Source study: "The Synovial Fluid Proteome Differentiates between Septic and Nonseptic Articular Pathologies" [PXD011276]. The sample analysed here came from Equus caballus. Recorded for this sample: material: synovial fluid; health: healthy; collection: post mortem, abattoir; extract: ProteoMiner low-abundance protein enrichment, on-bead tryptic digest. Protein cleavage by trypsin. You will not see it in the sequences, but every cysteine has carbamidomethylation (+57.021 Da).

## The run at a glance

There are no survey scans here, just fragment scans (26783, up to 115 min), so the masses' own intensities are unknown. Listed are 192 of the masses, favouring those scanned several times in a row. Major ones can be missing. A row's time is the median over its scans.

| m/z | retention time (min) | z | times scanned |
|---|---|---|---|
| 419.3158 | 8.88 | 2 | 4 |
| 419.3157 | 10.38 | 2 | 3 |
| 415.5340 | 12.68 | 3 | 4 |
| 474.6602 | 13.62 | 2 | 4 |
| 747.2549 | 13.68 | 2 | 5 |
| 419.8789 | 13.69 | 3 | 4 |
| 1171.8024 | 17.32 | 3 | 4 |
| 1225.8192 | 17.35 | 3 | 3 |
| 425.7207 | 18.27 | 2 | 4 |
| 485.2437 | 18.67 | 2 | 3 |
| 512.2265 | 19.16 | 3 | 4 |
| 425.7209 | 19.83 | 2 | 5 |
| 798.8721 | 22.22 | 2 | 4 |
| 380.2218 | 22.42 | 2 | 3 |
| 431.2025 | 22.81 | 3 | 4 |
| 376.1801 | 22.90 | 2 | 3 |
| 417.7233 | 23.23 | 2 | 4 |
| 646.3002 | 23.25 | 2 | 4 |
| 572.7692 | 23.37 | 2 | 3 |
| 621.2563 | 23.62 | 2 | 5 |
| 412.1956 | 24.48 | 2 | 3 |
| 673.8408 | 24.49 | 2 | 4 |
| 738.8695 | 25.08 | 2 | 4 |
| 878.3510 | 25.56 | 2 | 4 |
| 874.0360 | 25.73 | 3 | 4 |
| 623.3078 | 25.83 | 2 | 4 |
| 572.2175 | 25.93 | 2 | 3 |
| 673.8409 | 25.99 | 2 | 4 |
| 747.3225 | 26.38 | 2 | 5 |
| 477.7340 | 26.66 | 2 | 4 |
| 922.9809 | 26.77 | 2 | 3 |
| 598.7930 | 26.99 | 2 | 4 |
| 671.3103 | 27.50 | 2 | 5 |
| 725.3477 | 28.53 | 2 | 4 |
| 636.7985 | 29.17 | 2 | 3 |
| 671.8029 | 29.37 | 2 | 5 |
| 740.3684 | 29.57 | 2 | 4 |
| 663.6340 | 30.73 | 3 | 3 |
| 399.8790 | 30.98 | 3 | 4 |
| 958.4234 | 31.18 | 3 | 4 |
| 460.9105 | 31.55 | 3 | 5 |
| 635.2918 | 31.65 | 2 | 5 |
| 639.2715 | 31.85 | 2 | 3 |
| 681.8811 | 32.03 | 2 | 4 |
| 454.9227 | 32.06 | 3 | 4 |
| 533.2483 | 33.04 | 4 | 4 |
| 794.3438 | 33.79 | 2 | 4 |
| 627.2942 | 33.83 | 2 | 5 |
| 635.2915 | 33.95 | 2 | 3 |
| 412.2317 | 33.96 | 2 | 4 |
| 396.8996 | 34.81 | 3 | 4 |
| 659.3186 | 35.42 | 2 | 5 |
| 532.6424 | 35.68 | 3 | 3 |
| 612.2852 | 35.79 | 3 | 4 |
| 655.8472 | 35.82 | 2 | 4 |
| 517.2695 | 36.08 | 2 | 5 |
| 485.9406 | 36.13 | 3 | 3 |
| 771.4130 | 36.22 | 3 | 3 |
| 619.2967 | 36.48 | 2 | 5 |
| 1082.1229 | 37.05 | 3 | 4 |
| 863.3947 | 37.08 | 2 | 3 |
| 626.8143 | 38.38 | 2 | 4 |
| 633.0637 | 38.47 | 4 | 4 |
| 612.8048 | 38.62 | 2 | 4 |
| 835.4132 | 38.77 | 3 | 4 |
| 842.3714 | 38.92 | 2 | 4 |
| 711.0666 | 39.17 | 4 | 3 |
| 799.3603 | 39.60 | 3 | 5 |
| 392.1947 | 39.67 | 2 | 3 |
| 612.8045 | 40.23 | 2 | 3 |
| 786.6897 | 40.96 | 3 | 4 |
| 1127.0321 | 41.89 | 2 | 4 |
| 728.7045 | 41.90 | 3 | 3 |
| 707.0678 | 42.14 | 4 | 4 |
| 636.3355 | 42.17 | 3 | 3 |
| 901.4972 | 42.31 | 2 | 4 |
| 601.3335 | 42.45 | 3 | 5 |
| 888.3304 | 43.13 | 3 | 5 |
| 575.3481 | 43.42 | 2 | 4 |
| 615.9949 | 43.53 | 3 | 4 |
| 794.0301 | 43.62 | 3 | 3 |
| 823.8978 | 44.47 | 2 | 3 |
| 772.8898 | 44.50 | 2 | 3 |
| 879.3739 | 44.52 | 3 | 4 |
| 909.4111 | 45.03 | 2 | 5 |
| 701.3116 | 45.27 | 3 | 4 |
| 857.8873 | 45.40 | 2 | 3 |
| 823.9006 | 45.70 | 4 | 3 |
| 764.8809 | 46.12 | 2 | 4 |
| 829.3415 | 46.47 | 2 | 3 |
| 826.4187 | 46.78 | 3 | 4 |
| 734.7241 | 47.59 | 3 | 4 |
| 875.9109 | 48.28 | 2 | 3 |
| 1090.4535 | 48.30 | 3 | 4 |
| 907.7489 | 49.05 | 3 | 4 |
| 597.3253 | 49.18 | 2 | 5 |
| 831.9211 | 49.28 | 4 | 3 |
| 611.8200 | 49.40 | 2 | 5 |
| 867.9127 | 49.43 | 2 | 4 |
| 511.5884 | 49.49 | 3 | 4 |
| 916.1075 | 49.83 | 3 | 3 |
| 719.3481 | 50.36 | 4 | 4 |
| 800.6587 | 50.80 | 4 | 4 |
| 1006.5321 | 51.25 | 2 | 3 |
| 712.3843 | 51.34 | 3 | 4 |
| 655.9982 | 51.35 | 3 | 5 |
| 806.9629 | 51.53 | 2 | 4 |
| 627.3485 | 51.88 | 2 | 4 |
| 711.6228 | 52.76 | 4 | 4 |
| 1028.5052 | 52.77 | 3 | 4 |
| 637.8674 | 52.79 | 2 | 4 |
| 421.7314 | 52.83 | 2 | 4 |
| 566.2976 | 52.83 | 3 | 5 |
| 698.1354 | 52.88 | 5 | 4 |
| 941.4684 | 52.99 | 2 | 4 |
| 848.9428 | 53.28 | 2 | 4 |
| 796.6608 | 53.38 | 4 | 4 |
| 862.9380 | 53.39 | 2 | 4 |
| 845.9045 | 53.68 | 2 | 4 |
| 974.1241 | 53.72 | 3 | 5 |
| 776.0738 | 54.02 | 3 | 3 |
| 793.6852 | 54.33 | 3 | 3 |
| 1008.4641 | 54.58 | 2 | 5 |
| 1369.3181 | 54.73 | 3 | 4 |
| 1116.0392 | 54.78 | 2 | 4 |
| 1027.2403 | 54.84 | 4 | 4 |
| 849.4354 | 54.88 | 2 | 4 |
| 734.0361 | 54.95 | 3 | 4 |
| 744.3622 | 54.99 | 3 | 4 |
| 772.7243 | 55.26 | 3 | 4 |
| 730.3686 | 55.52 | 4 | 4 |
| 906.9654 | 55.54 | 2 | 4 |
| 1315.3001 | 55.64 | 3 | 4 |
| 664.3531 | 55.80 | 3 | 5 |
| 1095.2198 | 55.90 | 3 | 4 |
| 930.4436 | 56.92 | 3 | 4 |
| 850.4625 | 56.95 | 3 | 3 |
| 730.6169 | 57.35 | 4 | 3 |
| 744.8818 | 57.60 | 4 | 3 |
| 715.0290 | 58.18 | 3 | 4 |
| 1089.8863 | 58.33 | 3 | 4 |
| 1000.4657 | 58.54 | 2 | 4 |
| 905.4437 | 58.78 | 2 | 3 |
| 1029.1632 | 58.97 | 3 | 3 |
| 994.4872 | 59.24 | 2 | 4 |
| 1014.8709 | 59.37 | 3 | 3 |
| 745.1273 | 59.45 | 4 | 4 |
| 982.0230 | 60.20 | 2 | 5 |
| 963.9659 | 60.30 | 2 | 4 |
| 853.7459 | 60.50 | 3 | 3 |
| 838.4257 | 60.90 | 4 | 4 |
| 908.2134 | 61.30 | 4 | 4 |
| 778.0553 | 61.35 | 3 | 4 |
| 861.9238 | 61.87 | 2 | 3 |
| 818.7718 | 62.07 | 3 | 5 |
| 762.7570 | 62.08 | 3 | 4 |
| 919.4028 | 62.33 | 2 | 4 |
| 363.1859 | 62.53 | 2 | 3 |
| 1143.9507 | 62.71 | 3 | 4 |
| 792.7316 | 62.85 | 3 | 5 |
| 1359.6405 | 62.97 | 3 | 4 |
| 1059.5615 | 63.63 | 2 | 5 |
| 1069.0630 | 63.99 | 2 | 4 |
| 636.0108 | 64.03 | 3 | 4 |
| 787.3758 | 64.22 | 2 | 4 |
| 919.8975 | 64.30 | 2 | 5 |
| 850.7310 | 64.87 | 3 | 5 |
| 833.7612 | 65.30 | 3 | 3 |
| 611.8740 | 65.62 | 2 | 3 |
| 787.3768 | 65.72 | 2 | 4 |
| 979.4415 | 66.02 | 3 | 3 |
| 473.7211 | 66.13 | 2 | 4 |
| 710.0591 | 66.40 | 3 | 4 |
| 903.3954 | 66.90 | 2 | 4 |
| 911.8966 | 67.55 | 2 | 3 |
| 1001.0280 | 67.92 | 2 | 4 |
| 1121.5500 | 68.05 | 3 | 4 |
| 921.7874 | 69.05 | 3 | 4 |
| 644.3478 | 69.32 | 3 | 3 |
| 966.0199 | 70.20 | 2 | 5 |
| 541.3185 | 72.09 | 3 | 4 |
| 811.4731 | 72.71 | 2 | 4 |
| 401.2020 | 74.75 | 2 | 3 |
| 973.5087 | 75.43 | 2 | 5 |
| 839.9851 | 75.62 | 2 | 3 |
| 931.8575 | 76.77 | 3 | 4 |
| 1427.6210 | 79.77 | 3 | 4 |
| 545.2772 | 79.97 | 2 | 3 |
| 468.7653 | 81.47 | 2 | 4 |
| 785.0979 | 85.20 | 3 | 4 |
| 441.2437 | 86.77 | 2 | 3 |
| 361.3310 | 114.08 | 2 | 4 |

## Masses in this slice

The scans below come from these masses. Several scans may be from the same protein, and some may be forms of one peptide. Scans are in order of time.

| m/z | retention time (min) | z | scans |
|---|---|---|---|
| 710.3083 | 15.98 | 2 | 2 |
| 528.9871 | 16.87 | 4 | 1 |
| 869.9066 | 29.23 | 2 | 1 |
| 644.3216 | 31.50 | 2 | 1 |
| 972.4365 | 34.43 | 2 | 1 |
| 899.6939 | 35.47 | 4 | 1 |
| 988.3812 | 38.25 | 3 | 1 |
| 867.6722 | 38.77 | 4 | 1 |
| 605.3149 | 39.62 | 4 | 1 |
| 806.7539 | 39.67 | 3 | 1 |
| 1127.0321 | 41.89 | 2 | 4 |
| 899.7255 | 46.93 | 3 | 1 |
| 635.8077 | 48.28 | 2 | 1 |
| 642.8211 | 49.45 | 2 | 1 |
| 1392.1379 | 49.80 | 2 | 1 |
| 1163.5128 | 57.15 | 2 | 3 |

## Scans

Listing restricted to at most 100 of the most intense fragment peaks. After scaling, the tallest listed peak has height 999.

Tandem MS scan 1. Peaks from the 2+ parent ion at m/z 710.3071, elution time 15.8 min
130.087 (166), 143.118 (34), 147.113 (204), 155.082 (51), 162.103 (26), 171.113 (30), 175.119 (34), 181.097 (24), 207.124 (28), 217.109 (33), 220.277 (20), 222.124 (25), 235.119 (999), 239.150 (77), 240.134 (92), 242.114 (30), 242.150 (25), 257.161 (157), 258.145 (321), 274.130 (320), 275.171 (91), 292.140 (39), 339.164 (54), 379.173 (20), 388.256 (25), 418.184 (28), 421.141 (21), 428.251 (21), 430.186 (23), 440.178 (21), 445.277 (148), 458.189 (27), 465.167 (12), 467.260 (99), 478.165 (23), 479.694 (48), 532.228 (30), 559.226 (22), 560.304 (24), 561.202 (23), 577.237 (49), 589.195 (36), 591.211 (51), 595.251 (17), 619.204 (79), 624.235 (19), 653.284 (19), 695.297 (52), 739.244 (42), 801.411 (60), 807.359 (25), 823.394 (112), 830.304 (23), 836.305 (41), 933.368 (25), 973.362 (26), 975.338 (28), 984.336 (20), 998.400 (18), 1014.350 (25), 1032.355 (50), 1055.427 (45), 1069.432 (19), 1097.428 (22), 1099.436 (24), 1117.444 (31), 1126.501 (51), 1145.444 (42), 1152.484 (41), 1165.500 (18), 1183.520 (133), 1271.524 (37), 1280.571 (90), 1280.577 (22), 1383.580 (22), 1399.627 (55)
Peak labels:
  235.12 b2
  258.15 y2-17
  274.13 b3-18
  147.11 y1
  130.09 y1-17
  257.16 y2-18
  445.28 y4
  275.17 y2
  619.20 b6
  801.41 y8
  591.21 a6
  155.08 int. PG
  1032.36 b11
  1145.44 b12
  292.14 b3
  143.12 int. GL-28
  217.11 b2-18
  1117.44 a12
  242.11 int. PGS
  171.11 int. GL
  975.34 b10
  207.12 a2
  388.26 y3
  1014.35 b11-18
  242.15 int. LQ
  560.30 y5
  428.25 y4-17
  379.17 b4
Likeliest peptide: HPGSSEPGSDGLQK, carrying an aluminium ion in place of three protons (+23.958 Da) at an undetermined site
Match confidence: 0.90

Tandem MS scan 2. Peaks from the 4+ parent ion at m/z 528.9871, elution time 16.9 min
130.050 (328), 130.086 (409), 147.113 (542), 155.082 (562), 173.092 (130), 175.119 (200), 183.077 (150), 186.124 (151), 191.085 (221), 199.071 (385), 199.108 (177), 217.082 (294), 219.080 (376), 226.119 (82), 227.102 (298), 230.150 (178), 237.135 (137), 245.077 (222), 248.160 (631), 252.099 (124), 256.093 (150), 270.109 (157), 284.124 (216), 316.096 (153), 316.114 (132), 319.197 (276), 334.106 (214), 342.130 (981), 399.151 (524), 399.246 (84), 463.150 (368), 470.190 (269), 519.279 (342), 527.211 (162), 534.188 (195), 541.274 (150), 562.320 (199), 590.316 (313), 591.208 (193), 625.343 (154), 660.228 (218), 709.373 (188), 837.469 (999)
Peak labels:
  837.47 y8
  342.13 int. PED
  248.16 y2
  155.08 b2-64
  147.11 y1
  399.15 b4-64
  130.09 y1-17
  199.07 int. SE-18
  219.08 b2
  463.15 b4
  519.28 int. PRGAH
  590.32 int. PRGAHA
  227.10 int. PE
  217.08 int. SE
  319.20 y3
  470.19 b5-64
  245.08 int. DE
  191.09 a2
  660.23 b7-18
  284.12 int. GPE
  334.11 b3
  534.19 b5
  591.21 b6
  230.15 y2-18
  199.11 int. PE-28
  527.21 b6-64
  270.11 b3-64
  316.10 b3-18
  541.27 y10^2
  316.11 int. ADE
  173.09 int. AT
  226.12 int. AGP
Likeliest peptide: M[+15.9949]ADEAGSEAGPEDPRGAHATK
Match confidence: 0.99

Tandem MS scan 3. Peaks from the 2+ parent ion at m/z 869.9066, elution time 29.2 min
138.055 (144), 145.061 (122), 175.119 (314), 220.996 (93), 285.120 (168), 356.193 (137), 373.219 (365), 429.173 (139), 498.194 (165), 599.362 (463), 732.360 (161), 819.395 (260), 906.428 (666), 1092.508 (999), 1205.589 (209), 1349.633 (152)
Peak labels:
  1092.51 y10
  906.43 y9
  373.22 y3
  175.12 y1
  819.40 y8
  1205.59 y11
  285.12 b4-18
  732.36 y7
  1349.63 y13
  429.17 b6-18
  356.19 y3-17
  145.06 b2
Likeliest peptide: SGTGSGSIWSSGSSQPTR
Match confidence: 0.99

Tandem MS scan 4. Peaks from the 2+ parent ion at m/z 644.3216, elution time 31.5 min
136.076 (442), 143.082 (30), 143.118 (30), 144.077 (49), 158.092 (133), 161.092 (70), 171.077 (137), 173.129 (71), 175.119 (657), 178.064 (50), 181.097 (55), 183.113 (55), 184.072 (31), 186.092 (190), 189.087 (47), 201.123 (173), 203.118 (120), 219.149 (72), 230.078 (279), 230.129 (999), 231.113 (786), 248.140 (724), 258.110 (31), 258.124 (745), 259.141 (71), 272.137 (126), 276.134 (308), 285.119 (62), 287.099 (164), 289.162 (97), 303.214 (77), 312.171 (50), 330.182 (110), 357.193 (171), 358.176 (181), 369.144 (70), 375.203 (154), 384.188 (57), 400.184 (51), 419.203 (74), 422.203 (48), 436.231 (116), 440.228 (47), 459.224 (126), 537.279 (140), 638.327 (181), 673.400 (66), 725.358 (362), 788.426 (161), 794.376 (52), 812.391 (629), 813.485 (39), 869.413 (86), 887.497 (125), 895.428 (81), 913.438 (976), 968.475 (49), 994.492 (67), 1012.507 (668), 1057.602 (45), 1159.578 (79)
Peak labels:
  913.44 y8
  258.12 b2-18
  248.14 a2
  1012.51 y9
  175.12 y1
  812.39 y7
  725.36 y6
  276.13 b2
  358.18 b3-17
  638.33 y5
  201.12 int. VT
  357.19 b3-18
  375.20 b3
  537.28 y4
  171.08 int. TS-18
  158.09 y1-17
  272.14 y2-17
  459.22 b4-17
  436.23 y3
  289.16 y2
  895.43 y8-18
  1159.58 y10
  419.20 y3-17
  173.13 int. VT-28
  161.09 int. TS-28
  994.49 y9-18
  183.11 int. VT-18
  794.38 y7-18
  189.09 int. TS
Likeliest peptide: QFVTSSTTFNR
Match confidence: 0.99

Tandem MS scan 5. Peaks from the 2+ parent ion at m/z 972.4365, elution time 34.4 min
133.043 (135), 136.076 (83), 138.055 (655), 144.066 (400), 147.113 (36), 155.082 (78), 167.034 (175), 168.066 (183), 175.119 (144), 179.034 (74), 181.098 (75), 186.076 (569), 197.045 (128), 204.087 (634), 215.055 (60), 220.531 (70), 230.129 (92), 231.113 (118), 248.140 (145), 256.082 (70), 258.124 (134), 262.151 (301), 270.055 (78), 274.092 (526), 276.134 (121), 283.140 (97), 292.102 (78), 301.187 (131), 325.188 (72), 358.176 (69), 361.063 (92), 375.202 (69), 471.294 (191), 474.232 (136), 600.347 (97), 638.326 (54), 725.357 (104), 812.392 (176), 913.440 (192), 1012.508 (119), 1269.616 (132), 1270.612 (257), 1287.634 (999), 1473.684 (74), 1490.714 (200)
Peak labels:
  1287.63 Y0
  138.06 HexNAc fragment oxonium
  204.09 HexNAc oxonium
  186.08 HexNAc-H2O oxonium
  274.09 NeuAc-H2O oxonium
  144.07 HexNAc fragment oxonium
  1490.71 Y1
  913.44 y8
  168.07 HexNAc-2H2O oxonium
  812.39 y7
  248.14 a2
  175.12 y1
  258.12 b2-18
  276.13 b2
  1012.51 y9
  725.36 y6
  292.10 NeuAc oxonium
  358.18 b3-17
  375.20 b3
  638.33 y5
Likeliest peptide: QFVTSSTTFNR plus O-linked sugar of composition HexNAc1Hex1NeuAc1 (+656.228 Da), site not determined
Match confidence: 0.90

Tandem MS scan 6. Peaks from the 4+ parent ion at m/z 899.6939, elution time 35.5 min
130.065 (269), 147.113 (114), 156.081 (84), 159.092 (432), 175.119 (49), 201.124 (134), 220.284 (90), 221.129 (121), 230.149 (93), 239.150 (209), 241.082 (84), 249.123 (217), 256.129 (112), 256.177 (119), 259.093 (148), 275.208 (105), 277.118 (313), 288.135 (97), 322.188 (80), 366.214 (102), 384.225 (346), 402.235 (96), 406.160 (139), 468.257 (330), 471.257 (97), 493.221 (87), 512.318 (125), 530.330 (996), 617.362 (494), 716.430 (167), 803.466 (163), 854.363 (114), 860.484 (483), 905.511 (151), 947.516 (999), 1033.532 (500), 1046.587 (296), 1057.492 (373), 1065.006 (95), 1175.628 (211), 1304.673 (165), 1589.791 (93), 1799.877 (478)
Peak labels:
  947.52 y10
  530.33 y5
  617.36 y6
  860.48 y9
  159.09 immonium W
  384.23 int. PGTK
  468.26 b4
  277.12 int. FE
  1046.59 y11
  249.12 int. TF
  1175.63 y12
  239.15 b2-17
  716.43 y7
  1304.67 y13
  803.47 y8
  259.09 int. EE
  406.16 int. FEE
  512.32 y5-18
  221.13 int. TF-28
  256.18 b2
  147.11 y1
  256.13 int. PGT
  275.21 y2
  402.24 y8^2
  230.15 int. TK
  241.08 int. EE-18
Likeliest peptide: VRPDSSGHGNTRPINPDWGTFEEVSGSVSPGTKK
Match confidence: 0.90

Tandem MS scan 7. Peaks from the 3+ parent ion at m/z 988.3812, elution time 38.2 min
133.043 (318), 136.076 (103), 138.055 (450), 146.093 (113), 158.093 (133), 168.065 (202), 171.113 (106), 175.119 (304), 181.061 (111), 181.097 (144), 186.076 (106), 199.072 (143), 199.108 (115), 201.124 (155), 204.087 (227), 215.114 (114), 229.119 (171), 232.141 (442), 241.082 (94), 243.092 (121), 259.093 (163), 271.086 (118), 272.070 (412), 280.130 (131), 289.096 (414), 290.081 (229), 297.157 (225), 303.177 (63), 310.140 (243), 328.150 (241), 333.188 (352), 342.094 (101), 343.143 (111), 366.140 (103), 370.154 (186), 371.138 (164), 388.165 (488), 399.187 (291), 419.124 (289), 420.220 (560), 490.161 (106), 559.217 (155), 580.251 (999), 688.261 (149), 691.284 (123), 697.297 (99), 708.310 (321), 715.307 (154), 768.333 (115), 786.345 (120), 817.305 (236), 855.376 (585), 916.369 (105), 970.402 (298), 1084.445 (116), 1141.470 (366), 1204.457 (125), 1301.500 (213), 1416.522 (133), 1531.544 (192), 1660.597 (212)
Peak labels:
  580.25 y5
  855.38 y7
  420.22 y4
  388.17 b3
  232.14 y2
  289.10 b2
  272.07 b2-17
  1141.47 y10
  333.19 y3
  708.31 y6
  133.04 immonium C(cam)
  175.12 y1
  970.40 y8
  399.19 int. PTEA
  419.12 int. CEE
  310.14 int. PTE-18
  328.15 int. PTE
  290.08 int. CE
  1301.50 y11
  1660.60 y14
  1531.54 y13
  370.15 b3-18
  229.12 int. EV
  371.14 b3-17
  259.09 int. EE
  201.12 int. EV-28
  559.22 int. PTEAC
  715.31 b6
  688.26 int. PTEACE
  181.10 int. PT-18
  158.09 y1-17
  1416.52 y12
  1204.46 b10
  691.28 y6-17
  786.35 b7
  271.09 b2-18
  1084.45 y9
  199.11 int. PT
  768.33 b7-18
  215.11 y2-17
  490.16 int. EACE
  171.11 int. PT-28
  697.30 b6-18
  241.08 int. EE-18
Likeliest peptide: QCVPTEACEEVEDDCGNDFQCSTGR
Match confidence: 0.75
Lower-ranked matches: other, 0.25

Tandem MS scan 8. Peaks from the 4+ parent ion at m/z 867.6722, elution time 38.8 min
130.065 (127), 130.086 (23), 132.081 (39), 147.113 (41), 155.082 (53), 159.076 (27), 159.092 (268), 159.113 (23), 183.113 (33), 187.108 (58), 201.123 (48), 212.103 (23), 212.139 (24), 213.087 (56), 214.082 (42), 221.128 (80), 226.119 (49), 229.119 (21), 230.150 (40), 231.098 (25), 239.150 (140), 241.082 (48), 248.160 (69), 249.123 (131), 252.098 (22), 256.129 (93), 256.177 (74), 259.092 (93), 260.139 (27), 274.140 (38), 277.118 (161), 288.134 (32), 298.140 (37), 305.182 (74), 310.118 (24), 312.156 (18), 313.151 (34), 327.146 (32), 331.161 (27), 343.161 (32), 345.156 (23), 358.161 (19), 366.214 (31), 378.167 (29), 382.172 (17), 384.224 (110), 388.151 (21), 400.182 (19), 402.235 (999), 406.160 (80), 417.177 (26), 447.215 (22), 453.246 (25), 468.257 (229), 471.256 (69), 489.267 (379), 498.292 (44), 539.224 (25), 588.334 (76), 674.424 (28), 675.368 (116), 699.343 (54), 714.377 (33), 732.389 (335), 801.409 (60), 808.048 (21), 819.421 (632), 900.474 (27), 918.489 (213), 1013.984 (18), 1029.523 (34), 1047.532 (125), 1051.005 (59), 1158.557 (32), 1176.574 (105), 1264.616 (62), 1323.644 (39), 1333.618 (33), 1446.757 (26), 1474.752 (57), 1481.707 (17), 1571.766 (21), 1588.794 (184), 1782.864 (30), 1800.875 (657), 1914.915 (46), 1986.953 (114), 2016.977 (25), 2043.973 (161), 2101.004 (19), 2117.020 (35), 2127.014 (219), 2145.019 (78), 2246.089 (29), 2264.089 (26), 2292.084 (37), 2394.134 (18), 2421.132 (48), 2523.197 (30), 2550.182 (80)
Against scan 6, the neutral mass is about 128.09 Da lighter. The peaks in common include that scan's b2, b4 and y1. Moved by the same mass: that scan's y5 to 402.24 (y4 here), y6 to 489.27 (y5 here), y7 to 588.33 (y6 here), y8 to 675.37 (y7 here), y9 to 732.39 (y8 here).
Peak labels:
  402.24 y4
  1800.88 b17
  819.42 y9
  489.27 y5
  732.39 y8
  159.09 immonium W
  468.26 b4
  2127.01 b20-18
  918.49 y10
  1588.79 b15
  277.12 int. FE
  2043.97 b19
  239.15 b2-17
  249.12 int. TF
  1047.53 y11
  675.37 y7
  1986.95 b18
  384.22 y4-18
  1176.57 y12
  259.09 int. EE
  256.13 int. PGT
  406.16 int. FEE
  221.13 int. TF-28
  2550.18 b23
  2145.02 b20
  588.33 y6
  305.18 y3
  256.18 b2
  471.26 y5-18
  248.16 y2
  1264.62 b12
  801.41 y9-18
  187.11 int. VS
  1474.75 b14
  213.09 int. PD
  699.34 b7
  155.08 int. PG
  226.12 b4-17^2
  2421.13 b22
  201.12 int. EV-28
  241.08 int. EE-18
  147.11 y1
  230.15 y2-18
  1323.64 y13
  274.14 int. SVS
  2292.08 b21
  2117.02 a20
  1029.52 y11-18
  313.15 b6-17^2
  714.38 y8-18
  343.16 int. SPGT
  1158.56 y12-18
  327.15 int. WGT-18
  1782.86 b17-18
  378.17 int. TFE
  331.16 int. VSGS
  900.47 y10-18
  159.08 int. GT
  1446.76 a14
  2264.09 a21
  231.10 int. EE-28
  212.10 int. NP
  130.09 y1-17
  345.16 int. WGT
  159.11 int. VS-28
  447.22 b9^2
  229.12 int. EV
  1571.77 b15-17
  388.15 int. FEE-18
  358.16 int. EEV
  1013.98 b19-17^2
  1481.71 y15
Likeliest peptide: VRPDSSGHGNTRPINPDWGTFEEVSGSVSPGTK
Match confidence: 0.99

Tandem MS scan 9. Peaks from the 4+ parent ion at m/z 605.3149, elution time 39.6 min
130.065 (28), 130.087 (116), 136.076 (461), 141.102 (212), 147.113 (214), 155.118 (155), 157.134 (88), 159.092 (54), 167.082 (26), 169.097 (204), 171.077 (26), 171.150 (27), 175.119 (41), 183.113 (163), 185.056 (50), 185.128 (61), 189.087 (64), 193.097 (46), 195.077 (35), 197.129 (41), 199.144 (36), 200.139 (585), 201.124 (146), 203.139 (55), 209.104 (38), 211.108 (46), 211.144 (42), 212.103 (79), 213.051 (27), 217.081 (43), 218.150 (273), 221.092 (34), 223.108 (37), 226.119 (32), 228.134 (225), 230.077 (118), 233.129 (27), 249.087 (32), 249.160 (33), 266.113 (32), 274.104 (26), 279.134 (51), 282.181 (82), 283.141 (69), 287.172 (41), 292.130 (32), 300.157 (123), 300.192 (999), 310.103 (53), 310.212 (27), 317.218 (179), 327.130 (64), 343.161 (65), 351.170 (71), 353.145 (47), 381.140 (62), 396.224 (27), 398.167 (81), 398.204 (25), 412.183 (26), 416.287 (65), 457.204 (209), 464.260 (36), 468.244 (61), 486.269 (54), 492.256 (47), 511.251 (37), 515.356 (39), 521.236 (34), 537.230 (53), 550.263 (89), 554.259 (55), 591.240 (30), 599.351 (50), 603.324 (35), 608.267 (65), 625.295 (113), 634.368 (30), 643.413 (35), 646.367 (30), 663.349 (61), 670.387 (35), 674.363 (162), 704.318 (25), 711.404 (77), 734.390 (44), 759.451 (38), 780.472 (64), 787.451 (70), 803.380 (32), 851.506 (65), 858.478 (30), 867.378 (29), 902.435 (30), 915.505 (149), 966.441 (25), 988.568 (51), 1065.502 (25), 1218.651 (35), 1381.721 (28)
Peak labels:
  300.19 y3-17
  200.14 a2
  136.08 immonium Y
  218.15 y2
  228.13 b2
  147.11 y1
  141.10 int. PA-28
  457.20 b4
  169.10 int. PA
  317.22 y3
  201.12 y2-17
  300.16 int. IAD
  230.08 int. DN
  130.09 y1-17
  625.30 b6
  157.13 int. AI-28
  282.18 int. PAI
  398.17 int. DNPA
  212.10 int. NP
  283.14 int. NPA
  343.16 b3
  608.27 b6-17
  851.51 y8
  416.29 y4
  327.13 int. DNP
  780.47 y7
  468.24 int. PAIAD
  185.13 int. AI
  554.26 b5
  486.27 y9-17^2
  537.23 b5-17
  988.57 y9
  211.11 b2-17
  515.36 y5
  209.10 int. HA
  464.26 int. HQVV
  199.14 int. VV
  1218.65 y11
  643.41 y6
  1381.72 y12
  396.22 int. NPAI
  171.15 int. VV-28
Likeliest peptide: NIDNPAIADIYTEHAHQVVVAK
Match confidence: 0.99

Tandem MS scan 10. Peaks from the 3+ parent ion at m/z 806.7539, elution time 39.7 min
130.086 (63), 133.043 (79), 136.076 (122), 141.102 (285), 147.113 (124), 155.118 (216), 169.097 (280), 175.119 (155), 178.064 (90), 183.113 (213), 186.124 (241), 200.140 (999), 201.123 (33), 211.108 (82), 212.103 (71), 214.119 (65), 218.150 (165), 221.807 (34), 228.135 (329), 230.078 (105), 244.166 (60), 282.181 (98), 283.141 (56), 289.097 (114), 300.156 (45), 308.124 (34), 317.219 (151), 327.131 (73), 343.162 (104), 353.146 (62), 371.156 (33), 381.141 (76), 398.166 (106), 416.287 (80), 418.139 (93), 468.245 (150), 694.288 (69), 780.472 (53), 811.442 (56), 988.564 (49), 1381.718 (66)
The same neutral mass as scan 9, at another charge and at about the same time. Shared peaks include that scan's b3, y1, y2, y3, y4, y7, y9 and y12.
Peak labels:
  200.14 a2
  228.14 b2
  141.10 int. PA-28
  169.10 int. PA
  218.15 y2
  317.22 y3
  468.25 int. PAIAD
  147.11 y1
  136.08 immonium Y
  398.17 int. DNPA
  230.08 int. DN
  343.16 b3
  282.18 int. PAI
  211.11 b2-17
  416.29 y4
  327.13 int. DNP
  212.10 int. NP
  1381.72 y12
  130.09 y1-17
  283.14 int. NPA
  780.47 y7
  988.56 y9
  300.16 int. IAD
  201.12 y2-17
Likeliest peptide: NIDNPAIADIYTEHAHQVVVAK
Match confidence: 0.90

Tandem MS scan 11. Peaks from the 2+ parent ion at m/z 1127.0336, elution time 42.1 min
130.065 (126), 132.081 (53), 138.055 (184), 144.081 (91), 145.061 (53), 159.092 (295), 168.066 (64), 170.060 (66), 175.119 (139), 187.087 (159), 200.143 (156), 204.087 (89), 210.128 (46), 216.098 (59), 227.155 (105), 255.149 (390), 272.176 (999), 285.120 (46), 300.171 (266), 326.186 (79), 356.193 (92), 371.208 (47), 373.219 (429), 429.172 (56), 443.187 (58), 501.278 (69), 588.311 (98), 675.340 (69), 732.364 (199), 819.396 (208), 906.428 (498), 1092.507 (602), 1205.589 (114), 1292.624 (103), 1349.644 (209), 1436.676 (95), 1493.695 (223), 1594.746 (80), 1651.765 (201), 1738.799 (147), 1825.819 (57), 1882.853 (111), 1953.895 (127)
Against scan 3, this peptide measures about 514.25 Da heavier. Shared peaks include scan 3's y1, y3, y7, y8, y9, y10, y11 and y13.
Peak labels:
  272.18 a2
  1092.51 y10
  906.43 y9
  373.22 y3
  159.09 immonium W
  300.17 b2
  1493.70 y15
  1349.64 y13
  819.40 y8
  1651.77 y17
  732.36 y7
  1738.80 y18
  175.12 y1
  1953.90 y21
  1205.59 y11
  1882.85 y20
  1292.62 y12
  588.31 y5
  1436.68 y14
  356.19 y3-17
  1594.75 y16
  501.28 y4
  675.34 y6
  216.10 int. SQ
  1825.82 y19
  145.06 int. GS
  371.21 b3
Likeliest peptide: WIAGSSGTGSGSIWSSGSSQPTR
Match confidence: 0.99

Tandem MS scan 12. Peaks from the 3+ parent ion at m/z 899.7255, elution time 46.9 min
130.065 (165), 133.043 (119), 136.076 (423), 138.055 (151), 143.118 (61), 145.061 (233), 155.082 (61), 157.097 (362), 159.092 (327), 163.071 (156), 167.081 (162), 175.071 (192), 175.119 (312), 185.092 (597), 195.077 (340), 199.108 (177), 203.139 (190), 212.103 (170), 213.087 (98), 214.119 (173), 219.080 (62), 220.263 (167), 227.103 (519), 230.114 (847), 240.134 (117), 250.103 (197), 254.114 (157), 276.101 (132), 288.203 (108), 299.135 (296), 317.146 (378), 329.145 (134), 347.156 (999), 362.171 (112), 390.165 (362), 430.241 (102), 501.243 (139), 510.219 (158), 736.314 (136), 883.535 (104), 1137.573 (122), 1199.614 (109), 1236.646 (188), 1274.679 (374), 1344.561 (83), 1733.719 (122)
Peak labels:
  347.16 y4
  230.11 b2
  136.08 immonium Y
  317.15 b3
  390.17 int. PEY
  299.14 b3-18
  145.06 y2-18
  250.10 y3
  212.10 b2-18
  510.22 y5
  163.07 y2
  736.31 y7
  329.15 y4-18
  276.10 int. SMG
  213.09 b2-17
Likeliest peptide: TQSMGLGSDGFTDSHHFGVPEYPSSG
Match confidence: 0.90

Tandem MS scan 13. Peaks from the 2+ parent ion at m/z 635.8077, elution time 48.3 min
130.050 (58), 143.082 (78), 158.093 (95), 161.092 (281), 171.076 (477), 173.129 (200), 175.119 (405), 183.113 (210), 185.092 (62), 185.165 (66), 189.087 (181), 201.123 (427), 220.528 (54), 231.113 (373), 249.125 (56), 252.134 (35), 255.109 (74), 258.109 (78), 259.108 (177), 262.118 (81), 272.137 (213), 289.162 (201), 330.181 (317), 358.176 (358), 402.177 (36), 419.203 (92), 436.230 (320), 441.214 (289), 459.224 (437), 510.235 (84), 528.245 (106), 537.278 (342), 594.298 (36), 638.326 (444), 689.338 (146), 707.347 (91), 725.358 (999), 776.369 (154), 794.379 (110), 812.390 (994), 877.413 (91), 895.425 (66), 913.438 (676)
Against scan 4, this peptide measures about 17.03 Da lighter. Recurring here: scan 4's y1, y2, y3, y4, y5, y6, y7 and y8. Moved by the same mass: that scan's b2 to 259.11, b3 to 358.18.
Peak labels:
  725.36 y6
  812.39 y7
  913.44 y8
  171.08 int. TS-18
  638.33 y5
  459.22 b4
  201.12 int. VT
  175.12 y1
  231.11 a2
  358.18 b3
  537.28 y4
  436.23 y3
  330.18 a3
  441.21 b4-18
  161.09 int. TS-28
  272.14 y2-17
  183.11 int. VT-18
  289.16 y2
  173.13 int. VT-28
  189.09 int. TS
  259.11 b2
  794.38 y7-18
  528.25 b5-18
  158.09 y1-17
  419.20 y3-17
  707.35 y6-18
  262.12 int. FN
  895.43 y8-18
  249.13 int. TF
Likeliest peptide: [-17.0265]-QFVTSSTTFNR
Match confidence: 0.99

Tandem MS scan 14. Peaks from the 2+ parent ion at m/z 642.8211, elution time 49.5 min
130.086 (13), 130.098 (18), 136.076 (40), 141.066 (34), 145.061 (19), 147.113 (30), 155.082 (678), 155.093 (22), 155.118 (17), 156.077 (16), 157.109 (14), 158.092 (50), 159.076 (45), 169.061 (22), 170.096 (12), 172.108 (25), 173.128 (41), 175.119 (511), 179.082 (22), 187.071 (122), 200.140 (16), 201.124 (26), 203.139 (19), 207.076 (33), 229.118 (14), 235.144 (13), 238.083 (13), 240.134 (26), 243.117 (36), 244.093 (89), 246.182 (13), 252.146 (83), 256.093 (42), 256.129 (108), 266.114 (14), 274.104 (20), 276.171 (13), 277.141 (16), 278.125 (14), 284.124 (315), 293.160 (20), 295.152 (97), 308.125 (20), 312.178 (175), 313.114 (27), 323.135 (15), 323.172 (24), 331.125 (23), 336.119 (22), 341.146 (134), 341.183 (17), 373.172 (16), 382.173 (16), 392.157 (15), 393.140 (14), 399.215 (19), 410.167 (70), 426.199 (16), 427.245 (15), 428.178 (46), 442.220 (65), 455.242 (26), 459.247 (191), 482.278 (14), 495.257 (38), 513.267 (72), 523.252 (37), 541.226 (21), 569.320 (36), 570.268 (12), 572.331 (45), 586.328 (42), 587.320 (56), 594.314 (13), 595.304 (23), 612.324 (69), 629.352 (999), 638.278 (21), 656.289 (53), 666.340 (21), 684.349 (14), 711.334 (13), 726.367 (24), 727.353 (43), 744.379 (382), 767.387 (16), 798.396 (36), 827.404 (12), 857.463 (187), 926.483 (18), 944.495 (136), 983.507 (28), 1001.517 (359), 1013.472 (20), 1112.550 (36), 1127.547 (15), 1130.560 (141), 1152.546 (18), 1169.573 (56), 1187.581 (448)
Peak labels:
  629.35 y5
  155.08 b2
  175.12 y1
  1187.58 y11
  744.38 y6
  1001.52 y9
  284.12 b3
  459.25 y3
  857.46 y7
  312.18 y2
  1130.56 y10
  944.50 y8
  341.15 b4
  187.07 int. GE
  256.13 a3
  295.15 y2-17
  244.09 int. GEG
  410.17 b5-18
  612.32 y5-17
  442.22 y3-17
  1169.57 y11-18
  656.29 b7
  158.09 y1-17
  428.18 b5
  572.33 y4
  159.08 int. GE-28
  727.35 y6-17
  256.09 int. EGS-18
  173.13 int. SL-28
  523.25 b6-18
  1112.55 y10-18
  983.51 y9-18
  201.12 int. SL
  455.24 int. GLFH
  726.37 y6-18
  331.13 int. GEGS
  169.06 int. GE-18
  638.28 b7-18
  274.10 int. EGS
  145.06 int. GS
  926.48 y8-18
  373.17 int. GSLD
  323.14 b4-18
  157.11 y1-18
  266.11 b3-18
  229.12 int. LD
Likeliest peptide: PGEGSLDGLFHR
Match confidence: 0.99

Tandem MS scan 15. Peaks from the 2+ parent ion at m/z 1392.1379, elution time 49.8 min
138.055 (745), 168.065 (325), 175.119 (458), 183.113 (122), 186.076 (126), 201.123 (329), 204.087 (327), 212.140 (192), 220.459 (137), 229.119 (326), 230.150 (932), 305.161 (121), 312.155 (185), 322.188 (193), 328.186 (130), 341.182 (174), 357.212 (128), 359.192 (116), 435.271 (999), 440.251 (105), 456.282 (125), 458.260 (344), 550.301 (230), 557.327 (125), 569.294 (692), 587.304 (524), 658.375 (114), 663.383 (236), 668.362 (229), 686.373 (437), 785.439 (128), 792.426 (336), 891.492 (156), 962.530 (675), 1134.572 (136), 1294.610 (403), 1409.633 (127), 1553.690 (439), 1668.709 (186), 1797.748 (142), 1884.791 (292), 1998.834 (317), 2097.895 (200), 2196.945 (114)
Peak labels:
  435.27 y3
  230.15 int. TK
  569.29 b5-18
  962.53 y8
  587.30 b5
  175.12 y1
  1553.69 y14
  686.37 b6
  1294.61 y11
  458.26 b4
  792.43 y6
  201.12 a2
  229.12 b2
  1998.83 y18
  1884.79 y17
  663.38 y5
  550.30 y4
  668.36 b6-18
  2097.90 y19
  322.19 y2
  212.14 int. TK-18
  1668.71 y15
  312.16 b3-18
  341.18 int. TKE-18
  891.49 y7
  1797.75 y16
  1134.57 y10
  328.19 int. EVV
  357.21 int. KEV
  785.44 b7
  1409.63 y12
  456.28 int. KEVV
  305.16 y2-17
  359.19 int. TKE
  658.38 a6
  440.25 b4-18
Likeliest peptide: EVTKEVVNSEDGSDCGDAVELDLFR
Match confidence: 0.99

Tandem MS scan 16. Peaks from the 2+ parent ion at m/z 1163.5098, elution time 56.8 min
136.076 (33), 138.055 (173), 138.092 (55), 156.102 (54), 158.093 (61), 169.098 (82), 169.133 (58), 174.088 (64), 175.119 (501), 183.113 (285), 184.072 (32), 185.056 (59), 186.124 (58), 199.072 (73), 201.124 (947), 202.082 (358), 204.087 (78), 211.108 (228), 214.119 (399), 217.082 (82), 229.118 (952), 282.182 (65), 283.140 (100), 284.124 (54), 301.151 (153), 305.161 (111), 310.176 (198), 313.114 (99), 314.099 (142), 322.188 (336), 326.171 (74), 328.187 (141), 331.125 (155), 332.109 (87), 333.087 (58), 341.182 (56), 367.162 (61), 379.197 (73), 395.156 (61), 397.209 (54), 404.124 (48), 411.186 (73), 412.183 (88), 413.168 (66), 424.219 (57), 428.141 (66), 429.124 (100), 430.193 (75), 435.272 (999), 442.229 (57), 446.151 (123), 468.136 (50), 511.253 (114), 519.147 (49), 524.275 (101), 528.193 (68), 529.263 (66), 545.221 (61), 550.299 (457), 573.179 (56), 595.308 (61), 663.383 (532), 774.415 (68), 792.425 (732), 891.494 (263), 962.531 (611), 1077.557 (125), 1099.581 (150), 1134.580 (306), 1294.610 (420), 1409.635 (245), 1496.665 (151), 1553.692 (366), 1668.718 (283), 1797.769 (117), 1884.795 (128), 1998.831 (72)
Relative to scan 15, this peptide measures about 457.26 Da lighter. The peaks in common include that scan's y10, y11, y12, y14, y15, y16, y17 and y18. Moved by the same mass: scan 15's b7 to 328.19 (b3 here).
Peak labels:
  435.27 y3
  229.12 b2
  201.12 a2
  792.43 y6
  962.53 y8
  663.38 y5
  175.12 y1
  550.30 y4
  1294.61 y11
  214.12 int. VN
  1553.69 y14
  202.08 int. NS
  322.19 y2
  1134.58 y10
  1668.72 y15
  891.49 y7
  1409.64 y12
  211.11 b2-18
  310.18 b3-18
  331.13 int. NSE
  301.15 int. VNS
  1496.67 y13
  314.10 int. SED-18
  328.19 b3
  1884.80 y17
  1077.56 y9
  446.15 int. NSED
  1797.77 y16
  511.25 b5-18
  305.16 y2-17
  283.14 int. VNS-18
  313.11 int. NSE-18
  332.11 int. SED
  217.08 int. SE
  430.19 int. VNSE
  199.07 int. SE-18
  1998.83 y18
  774.42 y6-18
  529.26 b5
  174.09 int. NS-28
  158.09 y1-17
  186.12 int. VN-28
  333.09 int. DCG
  442.23 b4
  424.22 b4-18
  404.12 int. CGDA
  184.07 int. NS-18
Likeliest peptide: EVVNSEDGSDCGDAVELDLFR
Match confidence: 0.99

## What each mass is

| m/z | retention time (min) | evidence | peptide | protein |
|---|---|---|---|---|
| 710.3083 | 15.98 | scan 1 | HPGSSEPGSDGLQK, carrying an aluminium ion in place of three protons (+23.958 Da) at an undetermined site | FGA |
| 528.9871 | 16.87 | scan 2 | M[+15.9949]ADEAGSEAGPEDPRGAHATK | FGA |
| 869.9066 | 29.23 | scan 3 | SGTGSGSIWSSGSSQPTR | FGA |
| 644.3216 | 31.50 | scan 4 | QFVTSSTTFNR | FGA |
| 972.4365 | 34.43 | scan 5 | QFVTSSTTFNR and O-linked sugar of composition HexNAc1Hex1NeuAc1 (+656.228 Da), position not fixed by the fragments | FGA |
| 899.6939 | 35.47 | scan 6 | VRPDSSGHGNTRPINPDWGTFEEVSGSVSPGTKK | FGA |
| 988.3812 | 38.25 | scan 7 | QCVPTEACEEVEDDCGNDFQCSTGR (uncertain) | - |
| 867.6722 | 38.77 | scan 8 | VRPDSSGHGNTRPINPDWGTFEEVSGSVSPGTK | FGA |
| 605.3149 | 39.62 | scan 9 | NIDNPAIADIYTEHAHQVVVAK | WDR1 |
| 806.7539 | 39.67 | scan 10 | NIDNPAIADIYTEHAHQVVVAK | WDR1 |
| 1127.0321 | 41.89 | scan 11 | WIAGSSGTGSGSIWSSGSSQPTR | FGA |
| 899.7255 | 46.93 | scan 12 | TQSMGLGSDGFTDSHHFGVPEYPSSG | FGA |
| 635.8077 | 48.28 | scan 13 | [-17.0265]-QFVTSSTTFNR | FGA |
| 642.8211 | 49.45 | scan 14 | PGEGSLDGLFHR | FGA |
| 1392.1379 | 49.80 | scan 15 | EVTKEVVNSEDGSDCGDAVELDLFR | FGA |
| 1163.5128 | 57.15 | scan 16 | EVVNSEDGSDCGDAVELDLFR | FGA |

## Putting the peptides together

- Scans 1, 2, 3, 4, 5, 6, 8, 11, 12, 13, 14, 15 and 16: 11 peptides of Fibrinogen alpha chain (FGA, A0A3Q2HTG2). These scans cover residues 451-464, 476-532, 583-607, 610-621, 636-661, 669-679 and 689-709 of its 733 residues.